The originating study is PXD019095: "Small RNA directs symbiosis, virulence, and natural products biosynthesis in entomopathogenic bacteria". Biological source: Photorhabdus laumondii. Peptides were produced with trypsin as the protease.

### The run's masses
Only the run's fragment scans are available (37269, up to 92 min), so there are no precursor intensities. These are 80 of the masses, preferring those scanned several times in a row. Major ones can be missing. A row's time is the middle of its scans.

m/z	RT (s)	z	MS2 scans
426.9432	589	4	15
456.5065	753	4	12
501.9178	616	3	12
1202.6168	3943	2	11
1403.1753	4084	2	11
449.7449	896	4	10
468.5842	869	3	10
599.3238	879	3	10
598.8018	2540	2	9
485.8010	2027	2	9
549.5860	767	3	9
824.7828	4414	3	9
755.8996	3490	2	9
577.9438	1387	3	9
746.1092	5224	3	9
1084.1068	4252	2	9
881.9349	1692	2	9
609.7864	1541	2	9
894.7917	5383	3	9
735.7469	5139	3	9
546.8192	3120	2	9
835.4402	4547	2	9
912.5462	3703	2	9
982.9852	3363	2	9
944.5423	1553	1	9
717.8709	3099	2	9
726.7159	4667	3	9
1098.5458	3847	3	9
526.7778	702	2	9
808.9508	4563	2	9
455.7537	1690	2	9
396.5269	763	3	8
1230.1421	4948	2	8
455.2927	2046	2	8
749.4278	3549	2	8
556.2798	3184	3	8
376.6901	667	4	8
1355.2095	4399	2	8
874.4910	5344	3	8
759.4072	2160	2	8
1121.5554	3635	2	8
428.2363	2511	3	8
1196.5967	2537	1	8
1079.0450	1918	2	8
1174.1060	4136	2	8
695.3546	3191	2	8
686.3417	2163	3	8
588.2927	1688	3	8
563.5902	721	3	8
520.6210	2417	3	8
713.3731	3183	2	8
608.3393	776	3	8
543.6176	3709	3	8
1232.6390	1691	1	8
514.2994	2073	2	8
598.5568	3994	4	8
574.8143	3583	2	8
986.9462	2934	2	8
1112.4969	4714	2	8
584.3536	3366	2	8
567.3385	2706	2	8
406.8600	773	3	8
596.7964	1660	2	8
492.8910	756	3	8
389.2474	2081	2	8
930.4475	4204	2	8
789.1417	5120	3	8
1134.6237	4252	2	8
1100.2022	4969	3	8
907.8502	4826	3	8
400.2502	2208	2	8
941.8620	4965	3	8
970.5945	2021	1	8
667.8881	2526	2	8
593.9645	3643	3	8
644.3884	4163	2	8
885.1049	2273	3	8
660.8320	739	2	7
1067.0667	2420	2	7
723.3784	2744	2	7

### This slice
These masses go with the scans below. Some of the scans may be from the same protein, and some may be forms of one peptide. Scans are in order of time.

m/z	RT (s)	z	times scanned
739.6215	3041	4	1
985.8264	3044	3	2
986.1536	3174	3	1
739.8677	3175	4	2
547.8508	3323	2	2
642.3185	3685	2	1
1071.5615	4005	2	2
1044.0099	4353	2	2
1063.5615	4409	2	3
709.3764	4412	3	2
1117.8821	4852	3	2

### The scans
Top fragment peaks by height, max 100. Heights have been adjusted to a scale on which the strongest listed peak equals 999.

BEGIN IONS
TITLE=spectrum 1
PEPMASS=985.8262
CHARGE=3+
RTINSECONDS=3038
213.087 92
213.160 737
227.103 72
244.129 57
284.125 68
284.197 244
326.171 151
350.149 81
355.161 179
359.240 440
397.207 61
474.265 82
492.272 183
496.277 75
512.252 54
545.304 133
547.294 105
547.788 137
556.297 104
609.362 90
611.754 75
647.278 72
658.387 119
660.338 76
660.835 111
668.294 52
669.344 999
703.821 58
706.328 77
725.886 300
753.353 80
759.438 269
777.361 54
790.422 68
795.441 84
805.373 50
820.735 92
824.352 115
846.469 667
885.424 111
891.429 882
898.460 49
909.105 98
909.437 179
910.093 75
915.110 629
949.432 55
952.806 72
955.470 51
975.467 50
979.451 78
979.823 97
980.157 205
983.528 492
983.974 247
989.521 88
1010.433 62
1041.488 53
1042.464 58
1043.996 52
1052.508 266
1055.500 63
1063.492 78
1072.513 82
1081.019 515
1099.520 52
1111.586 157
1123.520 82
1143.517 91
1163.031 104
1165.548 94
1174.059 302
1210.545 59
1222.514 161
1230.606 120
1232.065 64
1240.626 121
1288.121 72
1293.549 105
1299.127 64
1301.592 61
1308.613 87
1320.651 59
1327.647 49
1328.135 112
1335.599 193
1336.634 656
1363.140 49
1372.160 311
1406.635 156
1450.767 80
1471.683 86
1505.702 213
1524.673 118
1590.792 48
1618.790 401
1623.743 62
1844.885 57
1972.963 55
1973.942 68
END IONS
Fragment annotation: 669.344 y12++, 891.429 y24+++, 213.160 b2+, 846.469 y8+, 1336.634 y24++, 915.110 y25+++, 1081.019 y20++, 983.528 y9+, 359.240 y3+, 1618.790 b15+, 1372.160 y25++, 1174.059 y21++, 725.886 y13++, 759.438 y7+, 1052.508 y19++, 983.974 y18++, 284.197 b3+, 1505.702 b14+, 980.157 precursor-NH3+++, 492.272 y9++, 355.161 int. PEQ, 1111.586 y10+, 326.171 int. PDL, 547.788 y10-NH3++, 545.304 y5+, 1240.626 y11+, 1230.606 y22++, 658.387 y6+, 1328.135 y24-NH3++, 660.835 y12-NH3++, 547.294 y10-H2O++, 556.297 y10++, 979.823 precursor-H2O+++, 1165.548 y21-NH3++, 213.087 int. PD, 609.362 b6+, 989.521 b9+, 795.441 b7+, 1072.513 y20-NH3++, 474.265 y4+, 753.353 b14++, 1450.767 y13+, 706.328 int. PDLWGH, 660.338 y12-H2O++, 496.277 b5+, 952.806 y26+++, 227.103 int. PE, 1288.121 y23++, 284.125 int. APD, 1299.127 b24++, 1055.500 b19++, 397.207 int. IAPD, 1320.651 y12-NH3+, 1844.885 b17+, 512.252 int. PDLW, 1043.996 y19-NH3++, 955.470 y17++, 975.467 y18-NH3++, 1327.647 y24-H2O++, 1363.140 y25-H2O++, 1590.792 a15+
Proposed peptide: VIAPDLWGHGNSEELPEQHSTLADLAR (confident, 99%)
Source protein: Alpha/beta fold hydrolase (GPY51_15390, A0A6L9JR79)

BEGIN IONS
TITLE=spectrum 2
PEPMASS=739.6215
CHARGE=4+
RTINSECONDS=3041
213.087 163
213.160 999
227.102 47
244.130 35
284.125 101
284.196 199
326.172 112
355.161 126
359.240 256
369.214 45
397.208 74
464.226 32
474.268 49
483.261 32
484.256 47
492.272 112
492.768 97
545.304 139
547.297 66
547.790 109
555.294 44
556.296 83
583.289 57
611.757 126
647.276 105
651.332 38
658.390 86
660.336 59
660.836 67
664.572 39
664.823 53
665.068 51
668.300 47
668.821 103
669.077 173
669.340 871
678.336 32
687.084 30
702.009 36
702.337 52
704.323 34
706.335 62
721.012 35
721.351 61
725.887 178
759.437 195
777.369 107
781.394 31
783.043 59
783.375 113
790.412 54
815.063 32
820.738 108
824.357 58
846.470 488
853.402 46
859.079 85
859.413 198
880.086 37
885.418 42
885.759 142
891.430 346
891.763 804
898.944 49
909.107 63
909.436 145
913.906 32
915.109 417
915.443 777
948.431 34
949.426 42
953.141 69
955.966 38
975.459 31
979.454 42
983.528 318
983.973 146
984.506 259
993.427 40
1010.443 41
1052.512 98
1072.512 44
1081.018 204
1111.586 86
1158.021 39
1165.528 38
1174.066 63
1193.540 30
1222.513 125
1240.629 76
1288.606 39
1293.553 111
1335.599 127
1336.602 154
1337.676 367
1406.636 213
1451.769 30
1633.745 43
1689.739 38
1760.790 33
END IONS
The same neutral mass as scan 1, in a different charge state and at about the same time. The peaks in common include that scan's y12++, y13++, y18++, y19++, y20++, y21++, y24+++ and y25+++.
Fragment annotation: 213.160 b2+, 669.340 y12++, 891.763 y24+++ M+1, 915.443 y25+++ M+1, 846.470 y8+, 915.109 y25+++, 1337.676 y12+, 891.430 y24+++, 983.528 y9+, 359.240 y3+, 1081.018 y20++, 284.196 b3+, 859.413 y23+++ M+1, 759.437 y7+, 725.887 y13++, 669.077 y24++++ M+1, 213.087 int. PD, 983.973 y18++, 545.304 y5+, 355.161 int. PEQ, 783.375 y21+++ M+1, 492.272 y9++, 326.172 int. PDL, 547.790 y10-NH3++, 820.738 y22+++, 668.821 y24++++, 284.125 int. APD, 1052.512 y19++, 492.768 y9++ M+1, 658.390 y6+, 1111.586 y10+, 859.079 y23+++, 556.296 y10++, 1240.629 y11+, 397.208 int. IAPD, 660.836 y12-NH3++, 547.297 y10-H2O++, 1174.066 y21++, 706.335 int. PDLWGH, 721.351 y20+++ M+1, 783.043 y21+++, 660.336 y12-H2O++, 790.412 y14++, 702.337 y19+++ M+1, 474.268 y4+, 227.102 int. PE, 484.256 y13+++, 1072.512 y20-NH3++, 702.009 y19+++, 721.012 y20+++, 483.261 y9-H2O++, 975.459 y18-NH3++
Proposed peptide: VIAPDLWGHGNSEELPEQHSTLADLAR (confident, 99%)
Source protein: Alpha/beta fold hydrolase (GPY51_15390, A0A6L9JR79)

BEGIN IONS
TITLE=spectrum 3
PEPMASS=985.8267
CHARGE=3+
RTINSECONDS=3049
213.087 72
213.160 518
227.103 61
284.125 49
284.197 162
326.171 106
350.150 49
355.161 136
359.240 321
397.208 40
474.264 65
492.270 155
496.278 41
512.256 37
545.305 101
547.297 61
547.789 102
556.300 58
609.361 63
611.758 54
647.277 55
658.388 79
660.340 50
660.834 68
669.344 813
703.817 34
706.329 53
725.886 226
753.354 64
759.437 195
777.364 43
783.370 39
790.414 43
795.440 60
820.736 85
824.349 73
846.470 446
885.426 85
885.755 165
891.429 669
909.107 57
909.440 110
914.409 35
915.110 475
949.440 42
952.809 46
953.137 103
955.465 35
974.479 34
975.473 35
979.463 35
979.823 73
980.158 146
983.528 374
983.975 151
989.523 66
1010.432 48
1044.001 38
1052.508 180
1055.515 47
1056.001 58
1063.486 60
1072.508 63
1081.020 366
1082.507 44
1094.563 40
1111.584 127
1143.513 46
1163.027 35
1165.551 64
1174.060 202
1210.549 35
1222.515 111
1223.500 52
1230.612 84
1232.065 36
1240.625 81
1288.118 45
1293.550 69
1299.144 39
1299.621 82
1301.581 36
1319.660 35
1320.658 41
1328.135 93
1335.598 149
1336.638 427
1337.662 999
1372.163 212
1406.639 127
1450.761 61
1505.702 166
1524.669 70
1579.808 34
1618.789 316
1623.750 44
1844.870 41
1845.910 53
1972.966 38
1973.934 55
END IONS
The same neutral mass as scan 2, in a different charge state and at about the same time. Recurring here: scan 2's y13++, y14++, y18++, y19++, y20++, y21++, y24+++ and y25+++.
Fragment annotation: 669.344 y12++, 891.429 y24+++, 213.160 b2+, 915.110 y25+++, 846.470 y8+, 1336.638 y24++, 983.528 y9+, 1081.020 y20++, 359.240 y3+, 1618.789 b15+, 725.886 y13++, 1372.163 y25++, 1174.060 y21++, 759.437 y7+, 1052.508 y19++, 1505.702 b14+, 284.197 b3+, 492.270 y9++, 983.975 y18++, 980.158 precursor-NH3+++, 355.161 int. PEQ, 1111.584 y10+, 326.171 int. PDL, 953.137 y26+++ M+1, 547.789 y10-NH3++, 545.305 y5+, 1328.135 y24-NH3++, 1230.612 y22++, 1240.625 y11+, 658.388 y6+, 979.823 precursor-H2O+++, 213.087 int. PD, 660.834 y12-NH3++, 989.523 b9+, 474.264 y4+, 753.354 b14++, 1165.551 y21-NH3++, 609.361 b6+, 1072.508 y20-NH3++, 547.297 y10-H2O++, 227.103 int. PE, 1450.761 y13+, 795.440 b7+, 1056.001 b19++ M+1, 556.300 y10++, 706.329 int. PDLWGH, 660.340 y12-H2O++, 284.125 int. APD, 1055.515 b19++, 952.809 y26+++, 1288.118 y23++, 790.414 y14++, 1844.870 b17+, 496.278 b5+, 1320.658 y12-NH3+, 1094.563 y10-NH3+, 397.208 int. IAPD, 1044.001 y19-NH3++, 1972.966 b18+, 512.256 int. PDLW, 1319.660 y12-H2O+, 975.473 y18-NH3++, 955.465 y17++, 1579.808 y14+
Proposed peptide: VIAPDLWGHGNSEELPEQHSTLADLAR (confident, 99%)
Source protein: Alpha/beta fold hydrolase (GPY51_15390, A0A6L9JR79)

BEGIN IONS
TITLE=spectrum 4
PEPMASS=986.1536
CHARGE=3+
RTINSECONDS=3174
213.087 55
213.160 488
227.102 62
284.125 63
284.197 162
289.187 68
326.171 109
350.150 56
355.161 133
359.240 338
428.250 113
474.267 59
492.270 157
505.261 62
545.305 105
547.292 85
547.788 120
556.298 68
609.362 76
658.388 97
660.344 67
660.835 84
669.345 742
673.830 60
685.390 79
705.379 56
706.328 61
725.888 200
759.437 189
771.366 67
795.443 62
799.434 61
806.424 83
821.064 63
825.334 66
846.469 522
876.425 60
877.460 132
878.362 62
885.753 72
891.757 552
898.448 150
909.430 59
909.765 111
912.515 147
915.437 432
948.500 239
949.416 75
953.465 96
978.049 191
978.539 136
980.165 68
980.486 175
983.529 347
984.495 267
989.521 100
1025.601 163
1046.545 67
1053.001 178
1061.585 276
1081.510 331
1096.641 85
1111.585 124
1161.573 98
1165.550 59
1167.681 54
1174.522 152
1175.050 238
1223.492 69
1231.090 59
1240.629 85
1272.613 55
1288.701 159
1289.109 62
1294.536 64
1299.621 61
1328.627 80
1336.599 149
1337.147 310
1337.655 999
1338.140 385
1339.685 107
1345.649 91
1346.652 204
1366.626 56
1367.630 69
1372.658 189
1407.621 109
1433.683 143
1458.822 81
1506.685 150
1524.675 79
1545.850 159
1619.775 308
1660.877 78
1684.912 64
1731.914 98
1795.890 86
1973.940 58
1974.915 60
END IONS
Compared with scan 3, this peptide measures about 0.98 Da heavier. Shared peaks include that scan's y8+, y9+, y9++, y10+, y10++, y11+, y12++ and y13++. Shifted by that mass, divided by the ion's charge: scan 3's b14+ to 1506.685, b15+ to 1619.775, b18+ to 1973.940, y19++ to 1053.001, y20++ to 1081.510.
Fragment annotation: 669.345 y12++, 891.757 y24+++, 846.469 y8+, 213.160 b2+, 915.437 y25+++, 983.529 y9+, 359.240 y3+, 1081.510 y20++, 1337.147 y24++, 1619.775 b15+, 725.888 y13++, 759.437 y7+, 1372.658 y25++, 1053.001 y19++, 980.486 precursor-NH3+++, 284.197 b3+, 492.270 y9++, 1506.685 b14+, 898.448 y16++, 355.161 int. PEQ, 1111.585 y10+, 547.788 y10-NH3++, 326.171 int. PDL, 545.305 y5+, 989.521 b9+, 1161.573 b11+, 658.388 y6+, 1795.890 y16+, 547.292 y10-H2O++, 1240.629 y11+, 660.835 y12-NH3++, 1328.627 y24-NH3++, 609.362 b6+, 556.298 y10++, 1046.545 b10+, 660.344 y12-H2O++, 284.125 int. APD, 795.443 b7+, 227.102 int. PE, 1299.621 b24++, 706.328 int. PDLWGH, 1974.915 b18+ M+1, 1231.090 y22++, 474.267 y4+, 1165.550 y21-H2O++, 1973.940 b18+, 213.087 int. PD
Proposed peptide: VIAPDLWGHGN(deam)SEELPEQHSTLADLAR (confident, 99%)
Source protein: Alpha/beta fold hydrolase (GPY51_15390, A0A6L9JR79)

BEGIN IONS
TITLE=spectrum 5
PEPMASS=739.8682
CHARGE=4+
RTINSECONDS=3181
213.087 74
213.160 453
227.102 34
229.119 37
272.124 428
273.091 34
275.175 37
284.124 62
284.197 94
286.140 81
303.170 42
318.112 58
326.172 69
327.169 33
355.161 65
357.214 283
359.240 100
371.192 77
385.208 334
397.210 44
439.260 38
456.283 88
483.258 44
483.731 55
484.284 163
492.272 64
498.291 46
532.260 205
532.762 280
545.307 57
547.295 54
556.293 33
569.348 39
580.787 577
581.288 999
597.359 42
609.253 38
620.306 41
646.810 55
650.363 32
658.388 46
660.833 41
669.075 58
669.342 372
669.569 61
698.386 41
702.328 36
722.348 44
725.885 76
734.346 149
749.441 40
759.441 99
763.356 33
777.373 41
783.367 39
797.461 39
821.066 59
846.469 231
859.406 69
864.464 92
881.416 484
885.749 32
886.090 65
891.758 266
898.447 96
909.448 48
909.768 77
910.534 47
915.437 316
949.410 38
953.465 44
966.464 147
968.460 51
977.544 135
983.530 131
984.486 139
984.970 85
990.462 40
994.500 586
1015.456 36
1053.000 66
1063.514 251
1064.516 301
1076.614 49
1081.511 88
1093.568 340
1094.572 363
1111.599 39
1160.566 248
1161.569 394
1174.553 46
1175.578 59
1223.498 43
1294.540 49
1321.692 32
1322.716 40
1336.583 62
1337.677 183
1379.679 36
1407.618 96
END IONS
The same neutral mass as scan 4, in a different charge state and at about the same time. The peaks in common include scan 4's y10++, y12++, y13++, y16++, y19++, y20++, y24+++ and y25+++.
Fragment annotation: 581.288 b11++, 213.160 b2+, 1161.569 b11+, 669.342 y12++, 1094.572 y10-NH3+, 1093.568 y10-H2O+, 915.437 y25+++, 891.758 y24+++, 846.469 y8+, 1337.677 y12+, 983.530 y9+, 359.240 y3+, 759.441 y7+, 898.447 y16++, 284.197 b3+, 1081.511 y20++, 371.192 int. ADLA, 725.885 y13++, 213.087 int. PD, 326.172 int. PDL, 859.406 y23+++, 1053.000 y19++, 355.161 int. PEQ, 492.272 y9++, 284.124 int. APD, 821.066 y22+++, 669.075 y24++++, 545.307 y5+, 547.295 y10-H2O++, 1174.553 y21++, 658.388 y6+, 483.258 y9-H2O++, 397.210 int. IAPD, 660.833 y12-NH3++, 1111.599 y10+, 783.367 y21+++, 229.119 int. DL, 702.328 y19+++, 227.102 int. PE, 556.293 y10++
Proposed peptide: VIAPDLWGHGN(deam)SEELPEQHSTLADLAR (fairly confident, 95%)
Source protein: Alpha/beta fold hydrolase (GPY51_15390, A0A6L9JR79)

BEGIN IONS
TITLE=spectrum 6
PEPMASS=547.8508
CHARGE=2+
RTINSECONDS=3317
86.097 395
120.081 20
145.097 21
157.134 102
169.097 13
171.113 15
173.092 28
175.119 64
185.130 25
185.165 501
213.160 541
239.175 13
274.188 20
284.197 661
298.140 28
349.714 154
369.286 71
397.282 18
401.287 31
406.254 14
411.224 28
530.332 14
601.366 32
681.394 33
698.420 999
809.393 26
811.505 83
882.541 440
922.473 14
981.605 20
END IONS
Fragment annotation: 698.420 y6+, 284.197 b3+, 213.160 b2+, 185.165 a2+, 882.541 y8+, 86.097 Imm-L/I, 349.714 y6++, 157.134 int. AI-CO, 811.505 y7+, 369.286 a4+, 175.119 y1+, 681.394 y6-NH3+, 601.366 y5+, 401.287 y3+, 298.140 int. PAE, 411.224 int. IPAE, 185.130 int. AI, 981.605 y9+, 397.282 b4+, 171.113 int. VA, 406.254 y7++, 530.332 y4+, 169.097 int. PA
Proposed peptide: LVAIPAEILR (confident, 99%)
Source protein: Alpha/beta fold hydrolase (GPY51_15390, A0A6L9JR79)

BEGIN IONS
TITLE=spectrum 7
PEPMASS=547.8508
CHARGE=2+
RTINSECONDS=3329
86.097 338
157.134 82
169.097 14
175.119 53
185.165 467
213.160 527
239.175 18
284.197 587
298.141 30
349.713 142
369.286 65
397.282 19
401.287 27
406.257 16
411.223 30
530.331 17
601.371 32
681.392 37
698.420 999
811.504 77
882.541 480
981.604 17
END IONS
Same precursor as scan 6 and at about the same time. Recurring here: scan 6's y4+, y5+, y6+, y6++, y7+, y7++, y8+ and y9+.
Fragment annotation: 698.420 y6+, 284.197 b3+, 213.160 b2+, 882.541 y8+, 185.165 a2+, 86.097 Imm-L/I, 349.713 y6++, 811.504 y7+, 369.286 a4+, 175.119 y1+, 681.392 y6-NH3+, 601.371 y5+, 298.141 int. PAE, 411.223 int. IPAE, 401.287 y3+, 397.282 b4+, 981.604 y9+, 530.331 y4+, 406.257 y7++, 169.097 int. PA
Proposed peptide: LVAIPAEILR (confident, 99%)
Source protein: Alpha/beta fold hydrolase (GPY51_15390, A0A6L9JR79)

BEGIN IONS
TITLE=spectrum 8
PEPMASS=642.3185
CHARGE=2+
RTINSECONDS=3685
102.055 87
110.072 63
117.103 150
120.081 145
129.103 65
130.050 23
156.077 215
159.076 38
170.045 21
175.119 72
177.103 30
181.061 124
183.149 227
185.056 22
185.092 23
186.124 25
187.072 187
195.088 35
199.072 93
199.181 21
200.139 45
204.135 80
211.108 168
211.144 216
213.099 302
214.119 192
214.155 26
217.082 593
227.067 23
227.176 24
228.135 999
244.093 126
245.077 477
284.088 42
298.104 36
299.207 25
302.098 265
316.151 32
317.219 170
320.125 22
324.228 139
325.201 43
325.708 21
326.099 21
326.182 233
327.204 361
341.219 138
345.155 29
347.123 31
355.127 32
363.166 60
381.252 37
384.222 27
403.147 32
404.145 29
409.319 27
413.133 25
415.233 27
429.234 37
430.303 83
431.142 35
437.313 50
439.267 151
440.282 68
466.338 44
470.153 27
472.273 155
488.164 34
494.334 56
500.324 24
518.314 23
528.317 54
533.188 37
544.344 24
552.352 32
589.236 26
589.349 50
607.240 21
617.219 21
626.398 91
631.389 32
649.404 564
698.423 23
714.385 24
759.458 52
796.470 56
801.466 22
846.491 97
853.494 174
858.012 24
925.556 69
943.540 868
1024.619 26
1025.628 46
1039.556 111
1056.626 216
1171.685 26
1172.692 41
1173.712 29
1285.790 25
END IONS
Fragment annotation: 217.082 a2+, 649.404 y6+, 245.077 b2+, 213.099 y2+, 302.098 b3+, 326.182 y3+, 156.077 y1+, 853.494 y8+, 439.267 y4+, 120.081 Imm-F, 324.228 int. PLL, 244.093 int. GEG, 1039.556 y10+, 102.055 Imm-E, 110.072 Imm-H, 796.470 y7+, 494.334 int. PLLLG, 437.313 int. PLLL, 284.088 b3-H2O+, 431.142 b4+, 195.088 y2-H2O+, 488.164 b5+, 403.147 a4+, 552.352 y5+, 415.233 int. GFPL, 470.153 b5-H2O+, 413.133 b4-H2O+, 227.067 b2-H2O+, 617.219 b6-H2O+
Proposed peptide: DEGEGFPLLLGH (confident, 99%)
Source protein: Alpha/beta fold hydrolase (GPY51_15390, A0A6L9JR79)

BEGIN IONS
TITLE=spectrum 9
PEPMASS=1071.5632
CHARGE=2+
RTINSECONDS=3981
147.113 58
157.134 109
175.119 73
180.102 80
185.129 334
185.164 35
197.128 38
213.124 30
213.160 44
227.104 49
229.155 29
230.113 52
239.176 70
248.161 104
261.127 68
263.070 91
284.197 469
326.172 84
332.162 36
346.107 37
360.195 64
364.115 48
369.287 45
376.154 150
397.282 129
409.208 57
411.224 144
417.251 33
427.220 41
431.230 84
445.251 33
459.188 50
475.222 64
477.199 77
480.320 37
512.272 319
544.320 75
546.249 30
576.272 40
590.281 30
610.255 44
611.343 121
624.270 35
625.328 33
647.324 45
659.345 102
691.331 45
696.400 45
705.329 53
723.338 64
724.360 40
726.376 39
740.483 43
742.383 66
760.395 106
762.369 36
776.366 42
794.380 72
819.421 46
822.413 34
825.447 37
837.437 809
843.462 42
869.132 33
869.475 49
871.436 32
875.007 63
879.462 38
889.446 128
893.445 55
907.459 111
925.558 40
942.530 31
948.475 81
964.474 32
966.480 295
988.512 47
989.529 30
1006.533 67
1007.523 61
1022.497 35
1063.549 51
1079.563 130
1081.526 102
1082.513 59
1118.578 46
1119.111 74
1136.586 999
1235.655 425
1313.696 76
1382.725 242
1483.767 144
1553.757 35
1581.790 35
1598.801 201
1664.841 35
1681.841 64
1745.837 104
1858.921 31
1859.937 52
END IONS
Fragment annotation: 1136.586 y10+, 837.437 y7+, 284.197 b3+, 1235.655 y11+, 185.129 b2+, 512.272 y4+, 966.480 y8+, 1382.725 y12+, 1598.801 y14+, 376.154 int. LM(ox)D, 411.224 y3+, 1483.767 y13+, 1079.563 y9+, 397.282 b4+, 889.446 b8-H2O+, 611.343 y5+, 907.459 b8+, 157.134 a2+, 760.395 b7+, 248.161 y2+, 1745.837 y15+, 659.345 b6+, 263.070 int. M(ox)D, 326.172 int. PEV, 948.475 y8-H2O+, 477.199 int. LM(ox)DT, 544.320 b5+, 261.127 int. LM(ox), 1006.533 b9+, 742.383 y13++, 475.222 int. VLM(ox)D, 360.195 int. VLM(ox), 1681.841 y15-CH4SO+, 1007.523 b9+ M+1, 147.113 y1+, 1859.937 y16+ M+1, 1063.549 b10+, 227.104 int. EP, 364.115 int. M(ox)DT, 988.512 b9-H2O+, 1118.578 y10-H2O+, 819.421 y7-H2O+, 696.400 b7-CH4SO+, 691.331 int. PEVTYT, 369.287 a4+, 213.160 int. LV, 843.462 b8-CH4SO+, 427.220 int. PEVT, 879.462 a8+, 480.320 b5-CH4SO+, 346.107 int. M(ox)DT-H2O, 185.164 int. LV-CO, 417.251 int. FVGL, 1858.921 y16+, 942.530 b9-CH4SO+, 590.281 int. PEVTY, 989.529 b9-H2O+ M+1
Proposed peptide: ALVLM(ox)DTFVGLEPEVTYTK (fairly confident, 90%)
Source protein: Alpha/beta fold hydrolase (GPY51_15390, A0A6L9JR79)

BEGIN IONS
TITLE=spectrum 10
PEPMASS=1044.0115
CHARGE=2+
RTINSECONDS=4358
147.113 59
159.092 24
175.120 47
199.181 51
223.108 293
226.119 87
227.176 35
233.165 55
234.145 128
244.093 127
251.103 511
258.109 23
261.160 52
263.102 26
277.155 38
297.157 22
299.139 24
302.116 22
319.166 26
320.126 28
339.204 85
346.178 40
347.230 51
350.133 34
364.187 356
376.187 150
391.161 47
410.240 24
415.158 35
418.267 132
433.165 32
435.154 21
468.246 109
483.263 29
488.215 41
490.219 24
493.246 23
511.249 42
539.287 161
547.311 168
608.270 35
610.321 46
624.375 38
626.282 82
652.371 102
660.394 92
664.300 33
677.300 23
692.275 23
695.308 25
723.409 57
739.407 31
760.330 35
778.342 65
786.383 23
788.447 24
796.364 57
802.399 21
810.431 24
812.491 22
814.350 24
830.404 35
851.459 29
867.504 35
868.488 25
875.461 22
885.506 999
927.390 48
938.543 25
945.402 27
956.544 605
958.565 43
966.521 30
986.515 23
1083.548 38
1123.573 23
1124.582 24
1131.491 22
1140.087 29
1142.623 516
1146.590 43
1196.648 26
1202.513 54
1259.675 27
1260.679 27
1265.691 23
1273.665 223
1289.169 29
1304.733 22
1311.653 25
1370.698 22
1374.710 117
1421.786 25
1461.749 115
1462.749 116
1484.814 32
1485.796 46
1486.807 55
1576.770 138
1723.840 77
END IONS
Fragment annotation: 885.506 y8+, 956.544 y9+, 1142.623 y10+, 251.103 b2+, 364.187 b3+, 223.108 a2+, 1273.665 y11+, 547.311 y5+, 539.287 int. PQIEA, 376.187 int. LFD, 1576.770 y14+, 418.267 y4+, 234.145 y2+, 1374.710 y12+, 1462.749 y13+ M+1, 1461.749 y13+, 468.246 int. PQIE, 652.371 int. PQIEAL, 660.394 y6+, 226.119 int. PQ, 339.204 int. PQI, 626.282 b5+, 1723.840 y15+, 147.113 y1+, 233.165 int. LF-CO, 1202.513 b10+, 261.160 int. LF, 347.230 y3+, 927.390 b8-H2O+, 346.178 b3-H2O+, 277.155 int. YL, 608.270 b5-H2O+, 350.133 int. FDS, 320.126 int. STM, 945.402 b8+, 263.102 int. FD, 695.308 b6-H2O+, 788.447 y7+, 490.219 int. TMWA, 159.092 Imm-W, 410.240 int. APQI, 493.246 b4-H2O+, 302.116 int. STM-H2O, 1131.491 b9+, 297.157 int. APQ, 435.154 int. DSTM
Proposed peptide: SYLFDSTMWAPQIEALSK (confident, 99%)
Source protein: Alpha/beta fold hydrolase (GPY51_15390, A0A6L9JR79)

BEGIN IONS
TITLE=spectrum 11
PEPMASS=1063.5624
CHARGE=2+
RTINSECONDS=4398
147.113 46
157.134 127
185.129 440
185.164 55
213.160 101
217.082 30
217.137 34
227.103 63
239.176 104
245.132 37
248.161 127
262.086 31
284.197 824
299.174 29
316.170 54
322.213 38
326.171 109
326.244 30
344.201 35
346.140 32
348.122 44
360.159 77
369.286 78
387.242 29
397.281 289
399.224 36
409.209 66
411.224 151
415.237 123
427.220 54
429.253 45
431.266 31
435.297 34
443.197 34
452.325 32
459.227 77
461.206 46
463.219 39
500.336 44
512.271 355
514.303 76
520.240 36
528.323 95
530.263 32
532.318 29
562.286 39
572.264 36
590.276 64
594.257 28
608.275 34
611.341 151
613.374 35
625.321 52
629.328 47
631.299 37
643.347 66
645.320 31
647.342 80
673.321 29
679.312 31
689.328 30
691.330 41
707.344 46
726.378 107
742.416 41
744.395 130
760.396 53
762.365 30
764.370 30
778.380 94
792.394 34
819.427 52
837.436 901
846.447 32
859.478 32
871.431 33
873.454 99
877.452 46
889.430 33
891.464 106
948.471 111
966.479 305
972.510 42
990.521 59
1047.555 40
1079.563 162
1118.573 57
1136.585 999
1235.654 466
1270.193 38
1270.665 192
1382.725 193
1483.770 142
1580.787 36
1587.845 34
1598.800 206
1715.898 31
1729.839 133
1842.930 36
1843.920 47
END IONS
Relative to scan 9, this peptide measures about 16.00 Da lighter. The peaks in common include that scan's y7+, y8+, y9+, y10+, y11+, y12+, y13+ and y14+. Shifted by that mass: that scan's b5+ to 528.323, b6+ to 643.347, b7+ to 744.395, b8+ to 891.464, b10+ to 1047.555.
Fragment annotation: 1136.585 y10+, 837.436 y7+, 284.197 b3+, 1235.654 y11+, 185.129 b2+, 512.271 y4+, 966.479 y8+, 397.281 b4+, 1598.800 y14+, 1382.725 y12+, 1079.563 y9+, 411.224 y3+, 611.341 y5+, 1483.770 y13+, 1729.839 y15+, 744.395 b7+, 157.134 a2+, 248.161 y2+, 948.471 y8-H2O+, 326.171 int. PEV, 891.464 b8+, 213.160 int. LV, 873.454 b8-H2O+, 528.323 b5+, 369.286 a4+, 360.159 int. LMD, 459.227 int. VLMD, 643.347 b6+, 590.276 int. PEVTY, 227.103 int. EP, 1118.573 y10-H2O+, 185.164 int. LV-CO, 427.220 int. PEVT, 819.427 y7-H2O+, 1843.920 y16+ M+1, 461.206 int. LMDT, 147.113 y1+, 348.122 int. MDT, 691.330 int. PEVTYT, 1047.555 b10+, 463.219 int. DTFV, 245.132 int. LM, 1580.787 y14-H2O+, 1842.930 y16+, 399.224 int. VGLE, 344.201 int. VLM, 217.137 int. LM-CO, 1715.898 b16+, 217.082 int. DT, 326.244 int. LVL
Proposed peptide: ALVLMDTFVGLEPEVTYTK (confident, 99%)
Source protein: Alpha/beta fold hydrolase (GPY51_15390, A0A6L9JR79)

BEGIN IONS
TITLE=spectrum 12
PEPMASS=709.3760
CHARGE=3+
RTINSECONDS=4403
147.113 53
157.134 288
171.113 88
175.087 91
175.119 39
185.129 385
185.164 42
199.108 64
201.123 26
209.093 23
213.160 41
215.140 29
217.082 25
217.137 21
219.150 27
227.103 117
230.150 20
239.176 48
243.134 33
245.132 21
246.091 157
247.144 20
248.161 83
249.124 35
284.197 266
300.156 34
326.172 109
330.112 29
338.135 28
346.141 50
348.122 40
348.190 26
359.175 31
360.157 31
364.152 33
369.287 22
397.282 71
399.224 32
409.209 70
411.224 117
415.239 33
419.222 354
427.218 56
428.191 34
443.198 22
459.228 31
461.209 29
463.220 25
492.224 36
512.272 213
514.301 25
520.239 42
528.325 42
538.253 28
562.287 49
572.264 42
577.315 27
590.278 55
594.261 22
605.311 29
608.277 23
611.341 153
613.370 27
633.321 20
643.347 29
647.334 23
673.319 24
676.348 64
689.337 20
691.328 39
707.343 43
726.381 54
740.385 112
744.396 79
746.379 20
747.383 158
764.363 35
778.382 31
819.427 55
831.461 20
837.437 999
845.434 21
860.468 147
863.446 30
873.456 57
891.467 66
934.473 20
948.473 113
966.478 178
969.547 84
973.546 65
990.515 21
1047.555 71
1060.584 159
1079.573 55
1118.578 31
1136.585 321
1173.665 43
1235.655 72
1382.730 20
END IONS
Same neutral mass as scan 11, in a different charge state and at about the same time. Shared peaks include that scan's y4+, y5+, y7+, y8+, y9+, y10+, y11+ and y12+.
Fragment annotation: 837.437 y7+, 185.129 b2+, 419.222 y7++, 1136.585 y10+, 157.134 a2+, 284.197 b3+, 512.272 y4+, 966.478 y8+, 611.341 y5+, 411.224 y3+, 227.103 int. EP, 948.473 y8-H2O+, 740.385 y6+, 326.172 int. PEV, 171.113 int. GL, 248.161 y2+, 744.396 b7+, 1235.655 y11+, 397.282 b4+, 1047.555 b10+, 891.467 b8+, 199.108 int. EP-CO, 873.456 b8-H2O+, 427.218 int. PEVT, 819.427 y7-H2O+, 1079.573 y9+, 590.278 int. PEVTY, 726.381 b7-H2O+, 147.113 y1+, 346.141 int. DTF-H2O, 528.325 b5+, 185.164 int. LV-CO, 213.160 int. LV, 348.122 int. MDT, 691.328 int. PEVTYT, 249.124 int. TF, 300.156 int. GLE, 364.152 int. DTF, 243.134 int. LE, 399.224 int. VGLE, 459.228 int. VLMD, 1118.578 y10-H2O+, 360.157 int. LMD, 643.347 b6+, 461.209 int. LMDT, 330.112 int. MDT-H2O, 215.140 int. LE-CO, 219.150 int. FV-CO, 201.123 int. VT, 348.190 int. TFV, 217.082 int. DT, 463.220 int. DTFV, 209.093 int. EP-H2O, 369.287 a4+, 245.132 int. LM, 217.137 int. LM-CO, 1382.730 y12+, 247.144 int. FV, 230.150 y2-H2O+
Proposed peptide: ALVLMDTFVGLEPEVTYTK (confident, 99%)
Source protein: Alpha/beta fold hydrolase (GPY51_15390, A0A6L9JR79)
Looks chimeric with: MNISLIAALAMDR [z=2] - 175.119 y1+, 246.091 b2+, 359.175 b3+, 492.224 y4+, 605.311 y5+, 676.348 y6+, 747.383 y7+, 860.468 y8+, 973.546 y9+, 1060.584 y10+, 1173.665 y11+

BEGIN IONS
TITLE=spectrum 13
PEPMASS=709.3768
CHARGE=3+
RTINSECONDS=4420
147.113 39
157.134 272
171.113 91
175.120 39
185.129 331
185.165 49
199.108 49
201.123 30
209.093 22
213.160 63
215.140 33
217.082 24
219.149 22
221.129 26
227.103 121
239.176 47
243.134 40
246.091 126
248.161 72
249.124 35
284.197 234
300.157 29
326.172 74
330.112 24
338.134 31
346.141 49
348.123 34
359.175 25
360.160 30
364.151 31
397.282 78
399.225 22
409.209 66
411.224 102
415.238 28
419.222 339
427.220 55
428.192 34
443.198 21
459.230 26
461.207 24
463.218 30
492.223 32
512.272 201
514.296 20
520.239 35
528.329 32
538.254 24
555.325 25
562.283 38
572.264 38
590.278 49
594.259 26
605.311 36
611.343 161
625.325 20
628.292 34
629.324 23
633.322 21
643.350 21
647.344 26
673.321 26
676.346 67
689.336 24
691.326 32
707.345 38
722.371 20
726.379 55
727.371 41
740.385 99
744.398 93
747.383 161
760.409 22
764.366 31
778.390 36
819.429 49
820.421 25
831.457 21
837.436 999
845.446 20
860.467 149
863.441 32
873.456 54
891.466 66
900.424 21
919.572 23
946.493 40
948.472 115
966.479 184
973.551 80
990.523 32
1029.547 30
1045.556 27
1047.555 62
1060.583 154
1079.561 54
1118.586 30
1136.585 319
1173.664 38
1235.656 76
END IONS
The same neutral mass as scan 11, in a different charge state and at about the same time. The peaks in common include scan 11's y3+, y4+, y5+, y7+, y8+, y9+, y10+ and y11+.
Fragment annotation: 837.436 y7+, 419.222 y7++, 185.129 b2+, 1136.585 y10+, 157.134 a2+, 284.197 b3+, 512.272 y4+, 966.479 y8+, 611.343 y5+, 227.103 int. EP, 948.472 y8-H2O+, 411.224 y3+, 740.385 y6+, 744.398 b7+, 171.113 int. GL, 397.282 b4+, 1235.656 y11+, 326.172 int. PEV, 248.161 y2+, 891.466 b8+, 213.160 int. LV, 1047.555 b10+, 427.220 int. PEVT, 873.456 b8-H2O+, 1079.561 y9+, 819.429 y7-H2O+, 346.141 int. DTF-H2O, 199.108 int. EP-CO, 590.278 int. PEVTY, 185.165 int. LV-CO, 243.134 int. LE, 147.113 y1+, 249.124 int. TF, 348.123 int. MDT, 215.140 int. LE-CO, 691.326 int. PEVTYT, 364.151 int. DTF, 463.218 int. DTFV, 1029.547 b10-H2O+, 360.160 int. LMD, 201.123 int. VT, 300.157 int. GLE, 221.129 int. TF-CO, 459.230 int. VLMD, 820.421 y7-H2O+ M+1, 330.112 int. MDT-H2O, 217.082 int. DT, 461.207 int. LMDT, 209.093 int. EP-H2O, 399.225 int. VGLE, 643.350 b6+, 722.371 y6-H2O+
Proposed peptide: ALVLMDTFVGLEPEVTYTK (confident, 99%)
Source protein: Alpha/beta fold hydrolase (GPY51_15390, A0A6L9JR79)
Looks chimeric with: MNISLIAALAMDR [z=2] - 175.120 y1+, 246.091 b2+, 359.175 b3+, 492.223 y4+, 605.311 y5+, 676.346 y6+, 747.383 y7+, 860.467 y8+, 973.551 y9+, 1060.583 y10+, 1173.664 y11+

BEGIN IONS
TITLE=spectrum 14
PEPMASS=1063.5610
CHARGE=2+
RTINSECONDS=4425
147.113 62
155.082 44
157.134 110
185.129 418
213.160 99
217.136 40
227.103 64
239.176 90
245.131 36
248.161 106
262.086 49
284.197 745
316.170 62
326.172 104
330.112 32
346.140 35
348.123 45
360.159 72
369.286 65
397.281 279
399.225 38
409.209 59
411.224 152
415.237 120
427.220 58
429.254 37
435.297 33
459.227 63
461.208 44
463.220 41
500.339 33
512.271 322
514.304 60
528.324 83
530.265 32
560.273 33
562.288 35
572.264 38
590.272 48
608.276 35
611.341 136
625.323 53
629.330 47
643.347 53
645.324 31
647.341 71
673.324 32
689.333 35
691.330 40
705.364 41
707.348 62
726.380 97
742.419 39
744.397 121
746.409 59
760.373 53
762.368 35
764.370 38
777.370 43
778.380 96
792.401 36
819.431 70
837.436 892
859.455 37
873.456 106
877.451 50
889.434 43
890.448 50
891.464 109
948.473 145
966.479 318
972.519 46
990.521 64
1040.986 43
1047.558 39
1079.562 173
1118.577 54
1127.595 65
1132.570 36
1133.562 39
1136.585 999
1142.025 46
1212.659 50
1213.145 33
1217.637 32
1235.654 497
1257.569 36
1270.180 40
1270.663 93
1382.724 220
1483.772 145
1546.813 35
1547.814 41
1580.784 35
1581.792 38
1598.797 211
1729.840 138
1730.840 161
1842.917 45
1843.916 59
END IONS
The same neutral mass as scan 13, at another charge and at about the same time. The peaks in common include that scan's y3+, y4+, y5+, y7+, y8+, y9+, y10+ and y11+.
Fragment annotation: 1136.585 y10+, 837.436 y7+, 284.197 b3+, 1235.654 y11+, 185.129 b2+, 512.271 y4+, 966.479 y8+, 397.281 b4+, 1382.724 y12+, 1598.797 y14+, 1079.562 y9+, 1730.840 y15+ M+1, 411.224 y3+, 948.473 y8-H2O+, 1483.772 y13+, 1729.840 y15+, 611.341 y5+, 744.397 b7+, 157.134 a2+, 891.464 b8+, 248.161 y2+, 873.456 b8-H2O+, 326.172 int. PEV, 213.160 int. LV, 726.380 b7-H2O+, 528.324 b5+, 360.159 int. LMD, 819.431 y7-H2O+, 369.286 a4+, 227.103 int. EP, 459.227 int. VLMD, 147.113 y1+, 1843.916 y16+ M+1, 427.220 int. PEVT, 1118.577 y10-H2O+, 643.347 b6+, 972.519 b9-H2O+, 1842.917 y16+, 348.123 int. MDT, 461.208 int. LMDT, 463.220 int. DTFV, 217.136 int. LM-CO, 691.330 int. PEVTYT, 1047.558 b10+, 399.225 int. VGLE, 1581.792 y14-H2O+ M+1, 245.131 int. LM, 1580.784 y14-H2O+, 330.112 int. MDT-H2O, 1217.637 y11-H2O+
Proposed peptide: ALVLMDTFVGLEPEVTYTK (confident, 99%)
Source protein: Alpha/beta fold hydrolase (GPY51_15390, A0A6L9JR79)

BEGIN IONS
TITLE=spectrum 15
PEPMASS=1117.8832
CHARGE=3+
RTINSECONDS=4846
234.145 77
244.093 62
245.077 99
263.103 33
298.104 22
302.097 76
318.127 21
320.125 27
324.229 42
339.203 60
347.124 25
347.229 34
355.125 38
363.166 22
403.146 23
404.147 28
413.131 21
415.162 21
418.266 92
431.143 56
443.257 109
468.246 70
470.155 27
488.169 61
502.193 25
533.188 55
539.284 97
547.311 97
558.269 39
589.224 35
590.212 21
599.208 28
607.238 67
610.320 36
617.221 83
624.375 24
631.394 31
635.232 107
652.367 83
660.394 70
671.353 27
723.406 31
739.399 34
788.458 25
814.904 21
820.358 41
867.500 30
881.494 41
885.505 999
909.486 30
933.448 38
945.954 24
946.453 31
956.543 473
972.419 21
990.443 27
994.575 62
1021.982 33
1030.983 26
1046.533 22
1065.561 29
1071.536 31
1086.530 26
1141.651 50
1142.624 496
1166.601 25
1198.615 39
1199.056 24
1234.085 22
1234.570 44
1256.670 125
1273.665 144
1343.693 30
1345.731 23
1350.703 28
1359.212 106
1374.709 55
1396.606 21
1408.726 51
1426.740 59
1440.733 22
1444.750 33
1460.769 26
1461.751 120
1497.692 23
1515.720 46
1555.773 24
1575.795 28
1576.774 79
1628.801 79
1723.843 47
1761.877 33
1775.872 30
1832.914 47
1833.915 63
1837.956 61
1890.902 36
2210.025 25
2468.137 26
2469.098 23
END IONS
Relative to scan 10, the neutral mass is about 1264.62 Da heavier. The peaks in common include scan 10's y8+, y9+, y10+, y11+, y12+, y13+, y14+ and y15+. Shifted by that mass: scan 10's b2+ to 1515.720 (b14+ here), b3+ to 1628.801 (b15+ here), b5+ to 1890.902 (b17+ here), b8+ to 2210.025 (b20+ here).
Fragment annotation: 885.505 y8+, 1142.624 y10+, 956.543 y9+, 1273.665 y11+, 1461.751 y13+, 443.257 y8++, 635.232 b6+, 1359.212 y24++, 245.077 b2+, 547.311 y5+, 539.284 int. PQIEA, 418.266 y4+, 652.367 int. PQIEAL, 617.221 b6-H2O+, 1628.801 b15+, 1576.774 y14+, 234.145 y2+, 302.097 b3+, 468.246 int. PQIE, 660.394 y6+, 607.238 a6+, 244.093 int. GEG, 488.169 b5+, 339.203 int. PQI, 431.143 b4+, 1374.709 y12+, 1723.843 y15+, 1515.720 b14+, 1234.570 b22++ M+1, 324.229 int. PLL, 1890.902 b17+, 347.229 y3+, 263.103 int. FD, 631.394 int. PLLLGH, 1071.536 b10+, 946.453 b17++ M+1, 1775.872 b16+, 867.500 y8-H2O+, 1350.703 y24-NH3++, 320.125 int. STM, 470.155 b5-H2O+, 1030.983 b19-H2O++, 2210.025 b20+, 788.458 y7+, 945.954 b17++, 403.146 a4+, 1497.692 b14-H2O+, 1234.085 b22++, 814.904 b15++, 318.127 int. MW, 413.131 b4-H2O+
Proposed peptide: DEGEGFPLLLGHSYLFDSTMWAPQIEALSK (confident, 99%)
Source protein: Alpha/beta fold hydrolase (GPY51_15390, A0A6L9JR79)

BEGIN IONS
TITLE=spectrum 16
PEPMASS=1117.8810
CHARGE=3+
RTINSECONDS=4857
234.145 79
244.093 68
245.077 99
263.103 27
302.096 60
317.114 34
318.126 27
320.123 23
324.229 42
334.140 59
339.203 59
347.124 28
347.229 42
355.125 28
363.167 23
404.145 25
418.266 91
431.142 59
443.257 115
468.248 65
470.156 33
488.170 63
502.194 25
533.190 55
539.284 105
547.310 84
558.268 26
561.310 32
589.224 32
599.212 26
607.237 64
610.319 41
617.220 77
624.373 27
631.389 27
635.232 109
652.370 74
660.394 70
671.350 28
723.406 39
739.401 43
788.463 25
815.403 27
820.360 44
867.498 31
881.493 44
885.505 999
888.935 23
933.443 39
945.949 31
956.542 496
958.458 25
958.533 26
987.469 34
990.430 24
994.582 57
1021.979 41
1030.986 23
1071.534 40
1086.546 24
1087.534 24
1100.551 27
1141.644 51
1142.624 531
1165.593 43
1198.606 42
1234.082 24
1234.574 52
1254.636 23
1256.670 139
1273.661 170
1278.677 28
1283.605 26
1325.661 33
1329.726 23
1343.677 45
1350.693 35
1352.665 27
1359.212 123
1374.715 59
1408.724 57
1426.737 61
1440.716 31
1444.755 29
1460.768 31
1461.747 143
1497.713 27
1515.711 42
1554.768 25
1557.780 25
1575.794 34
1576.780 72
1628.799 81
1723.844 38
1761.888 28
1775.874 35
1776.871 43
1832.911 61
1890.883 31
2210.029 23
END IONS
Same precursor as scan 15 and at about the same time. Shared peaks include scan 15's y9+, y10+, y11+, y12+, y13+, y14+, y15+ and y24++.
Fragment annotation: 885.505 y8+, 1142.624 y10+, 956.542 y9+, 1273.661 y11+, 1461.747 y13+, 1359.212 y24++, 443.257 y8++, 635.232 b6+, 539.284 int. PQIEA, 245.077 b2+, 418.266 y4+, 547.310 y5+, 1628.799 b15+, 234.145 y2+, 617.220 b6-H2O+, 652.370 int. PQIEAL, 1576.780 y14+, 660.394 y6+, 244.093 int. GEG, 468.248 int. PQIE, 607.237 a6+, 488.170 b5+, 302.096 b3+, 1374.715 y12+, 334.140 int. EGF, 339.203 int. PQI, 431.142 b4+, 1234.574 b22++ M+1, 1776.871 b16+ M+1, 347.229 y3+, 324.229 int. PLL, 1515.711 b14+, 1071.534 b10+, 1723.844 y15+, 1350.693 y24-NH3++, 1775.874 b16+, 470.156 b5-H2O+, 1890.883 b17+, 945.949 b17++, 867.498 y8-H2O+, 318.126 int. MW, 1352.665 b13+, 631.389 int. PLLLGH, 1497.713 b14-H2O+, 263.103 int. FD, 958.458 b9+, 788.463 y7+, 1234.082 b22++, 1030.986 b19-H2O++, 2210.029 b20+, 320.123 int. STM
Proposed peptide: DEGEGFPLLLGHSYLFDSTMWAPQIEALSK (confident, 99%)
Source protein: Alpha/beta fold hydrolase (GPY51_15390, A0A6L9JR79)

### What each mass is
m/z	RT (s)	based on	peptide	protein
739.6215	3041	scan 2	VIAPDLWGHGNSEELPEQHSTLADLAR	Alpha/beta fold hydrolase (A0A6L9JR79)
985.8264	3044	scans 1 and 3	VIAPDLWGHGNSEELPEQHSTLADLAR	Alpha/beta fold hydrolase (A0A6L9JR79)
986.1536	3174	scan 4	VIAPDLWGHGN(deam)SEELPEQHSTLADLAR	Alpha/beta fold hydrolase (A0A6L9JR79)
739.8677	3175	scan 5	VIAPDLWGHGN(deam)SEELPEQHSTLADLAR	Alpha/beta fold hydrolase (A0A6L9JR79)
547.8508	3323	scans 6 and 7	LVAIPAEILR	Alpha/beta fold hydrolase (A0A6L9JR79)
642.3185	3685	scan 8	DEGEGFPLLLGH	Alpha/beta fold hydrolase (A0A6L9JR79)
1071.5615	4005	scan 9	ALVLM(ox)DTFVGLEPEVTYTK	Alpha/beta fold hydrolase (A0A6L9JR79)
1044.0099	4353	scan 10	SYLFDSTMWAPQIEALSK	Alpha/beta fold hydrolase (A0A6L9JR79)
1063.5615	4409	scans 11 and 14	ALVLMDTFVGLEPEVTYTK	Alpha/beta fold hydrolase (A0A6L9JR79)
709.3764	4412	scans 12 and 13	ALVLMDTFVGLEPEVTYTK	Alpha/beta fold hydrolase (A0A6L9JR79)
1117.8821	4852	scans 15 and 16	DEGEGFPLLLGHSYLFDSTMWAPQIEALSK	Alpha/beta fold hydrolase (A0A6L9JR79)

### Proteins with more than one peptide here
- Scans 1, 2, 3, 4, 5, 6, 7, 8, 9, 10, 11, 12, 13, 14, 15 and 16: 6 peptides of Alpha/beta fold hydrolase (GPY51_15390, A0A6L9JR79). These scans cover residues 15-44, 48-74, 113-131 and 175-184 of its 268 residues.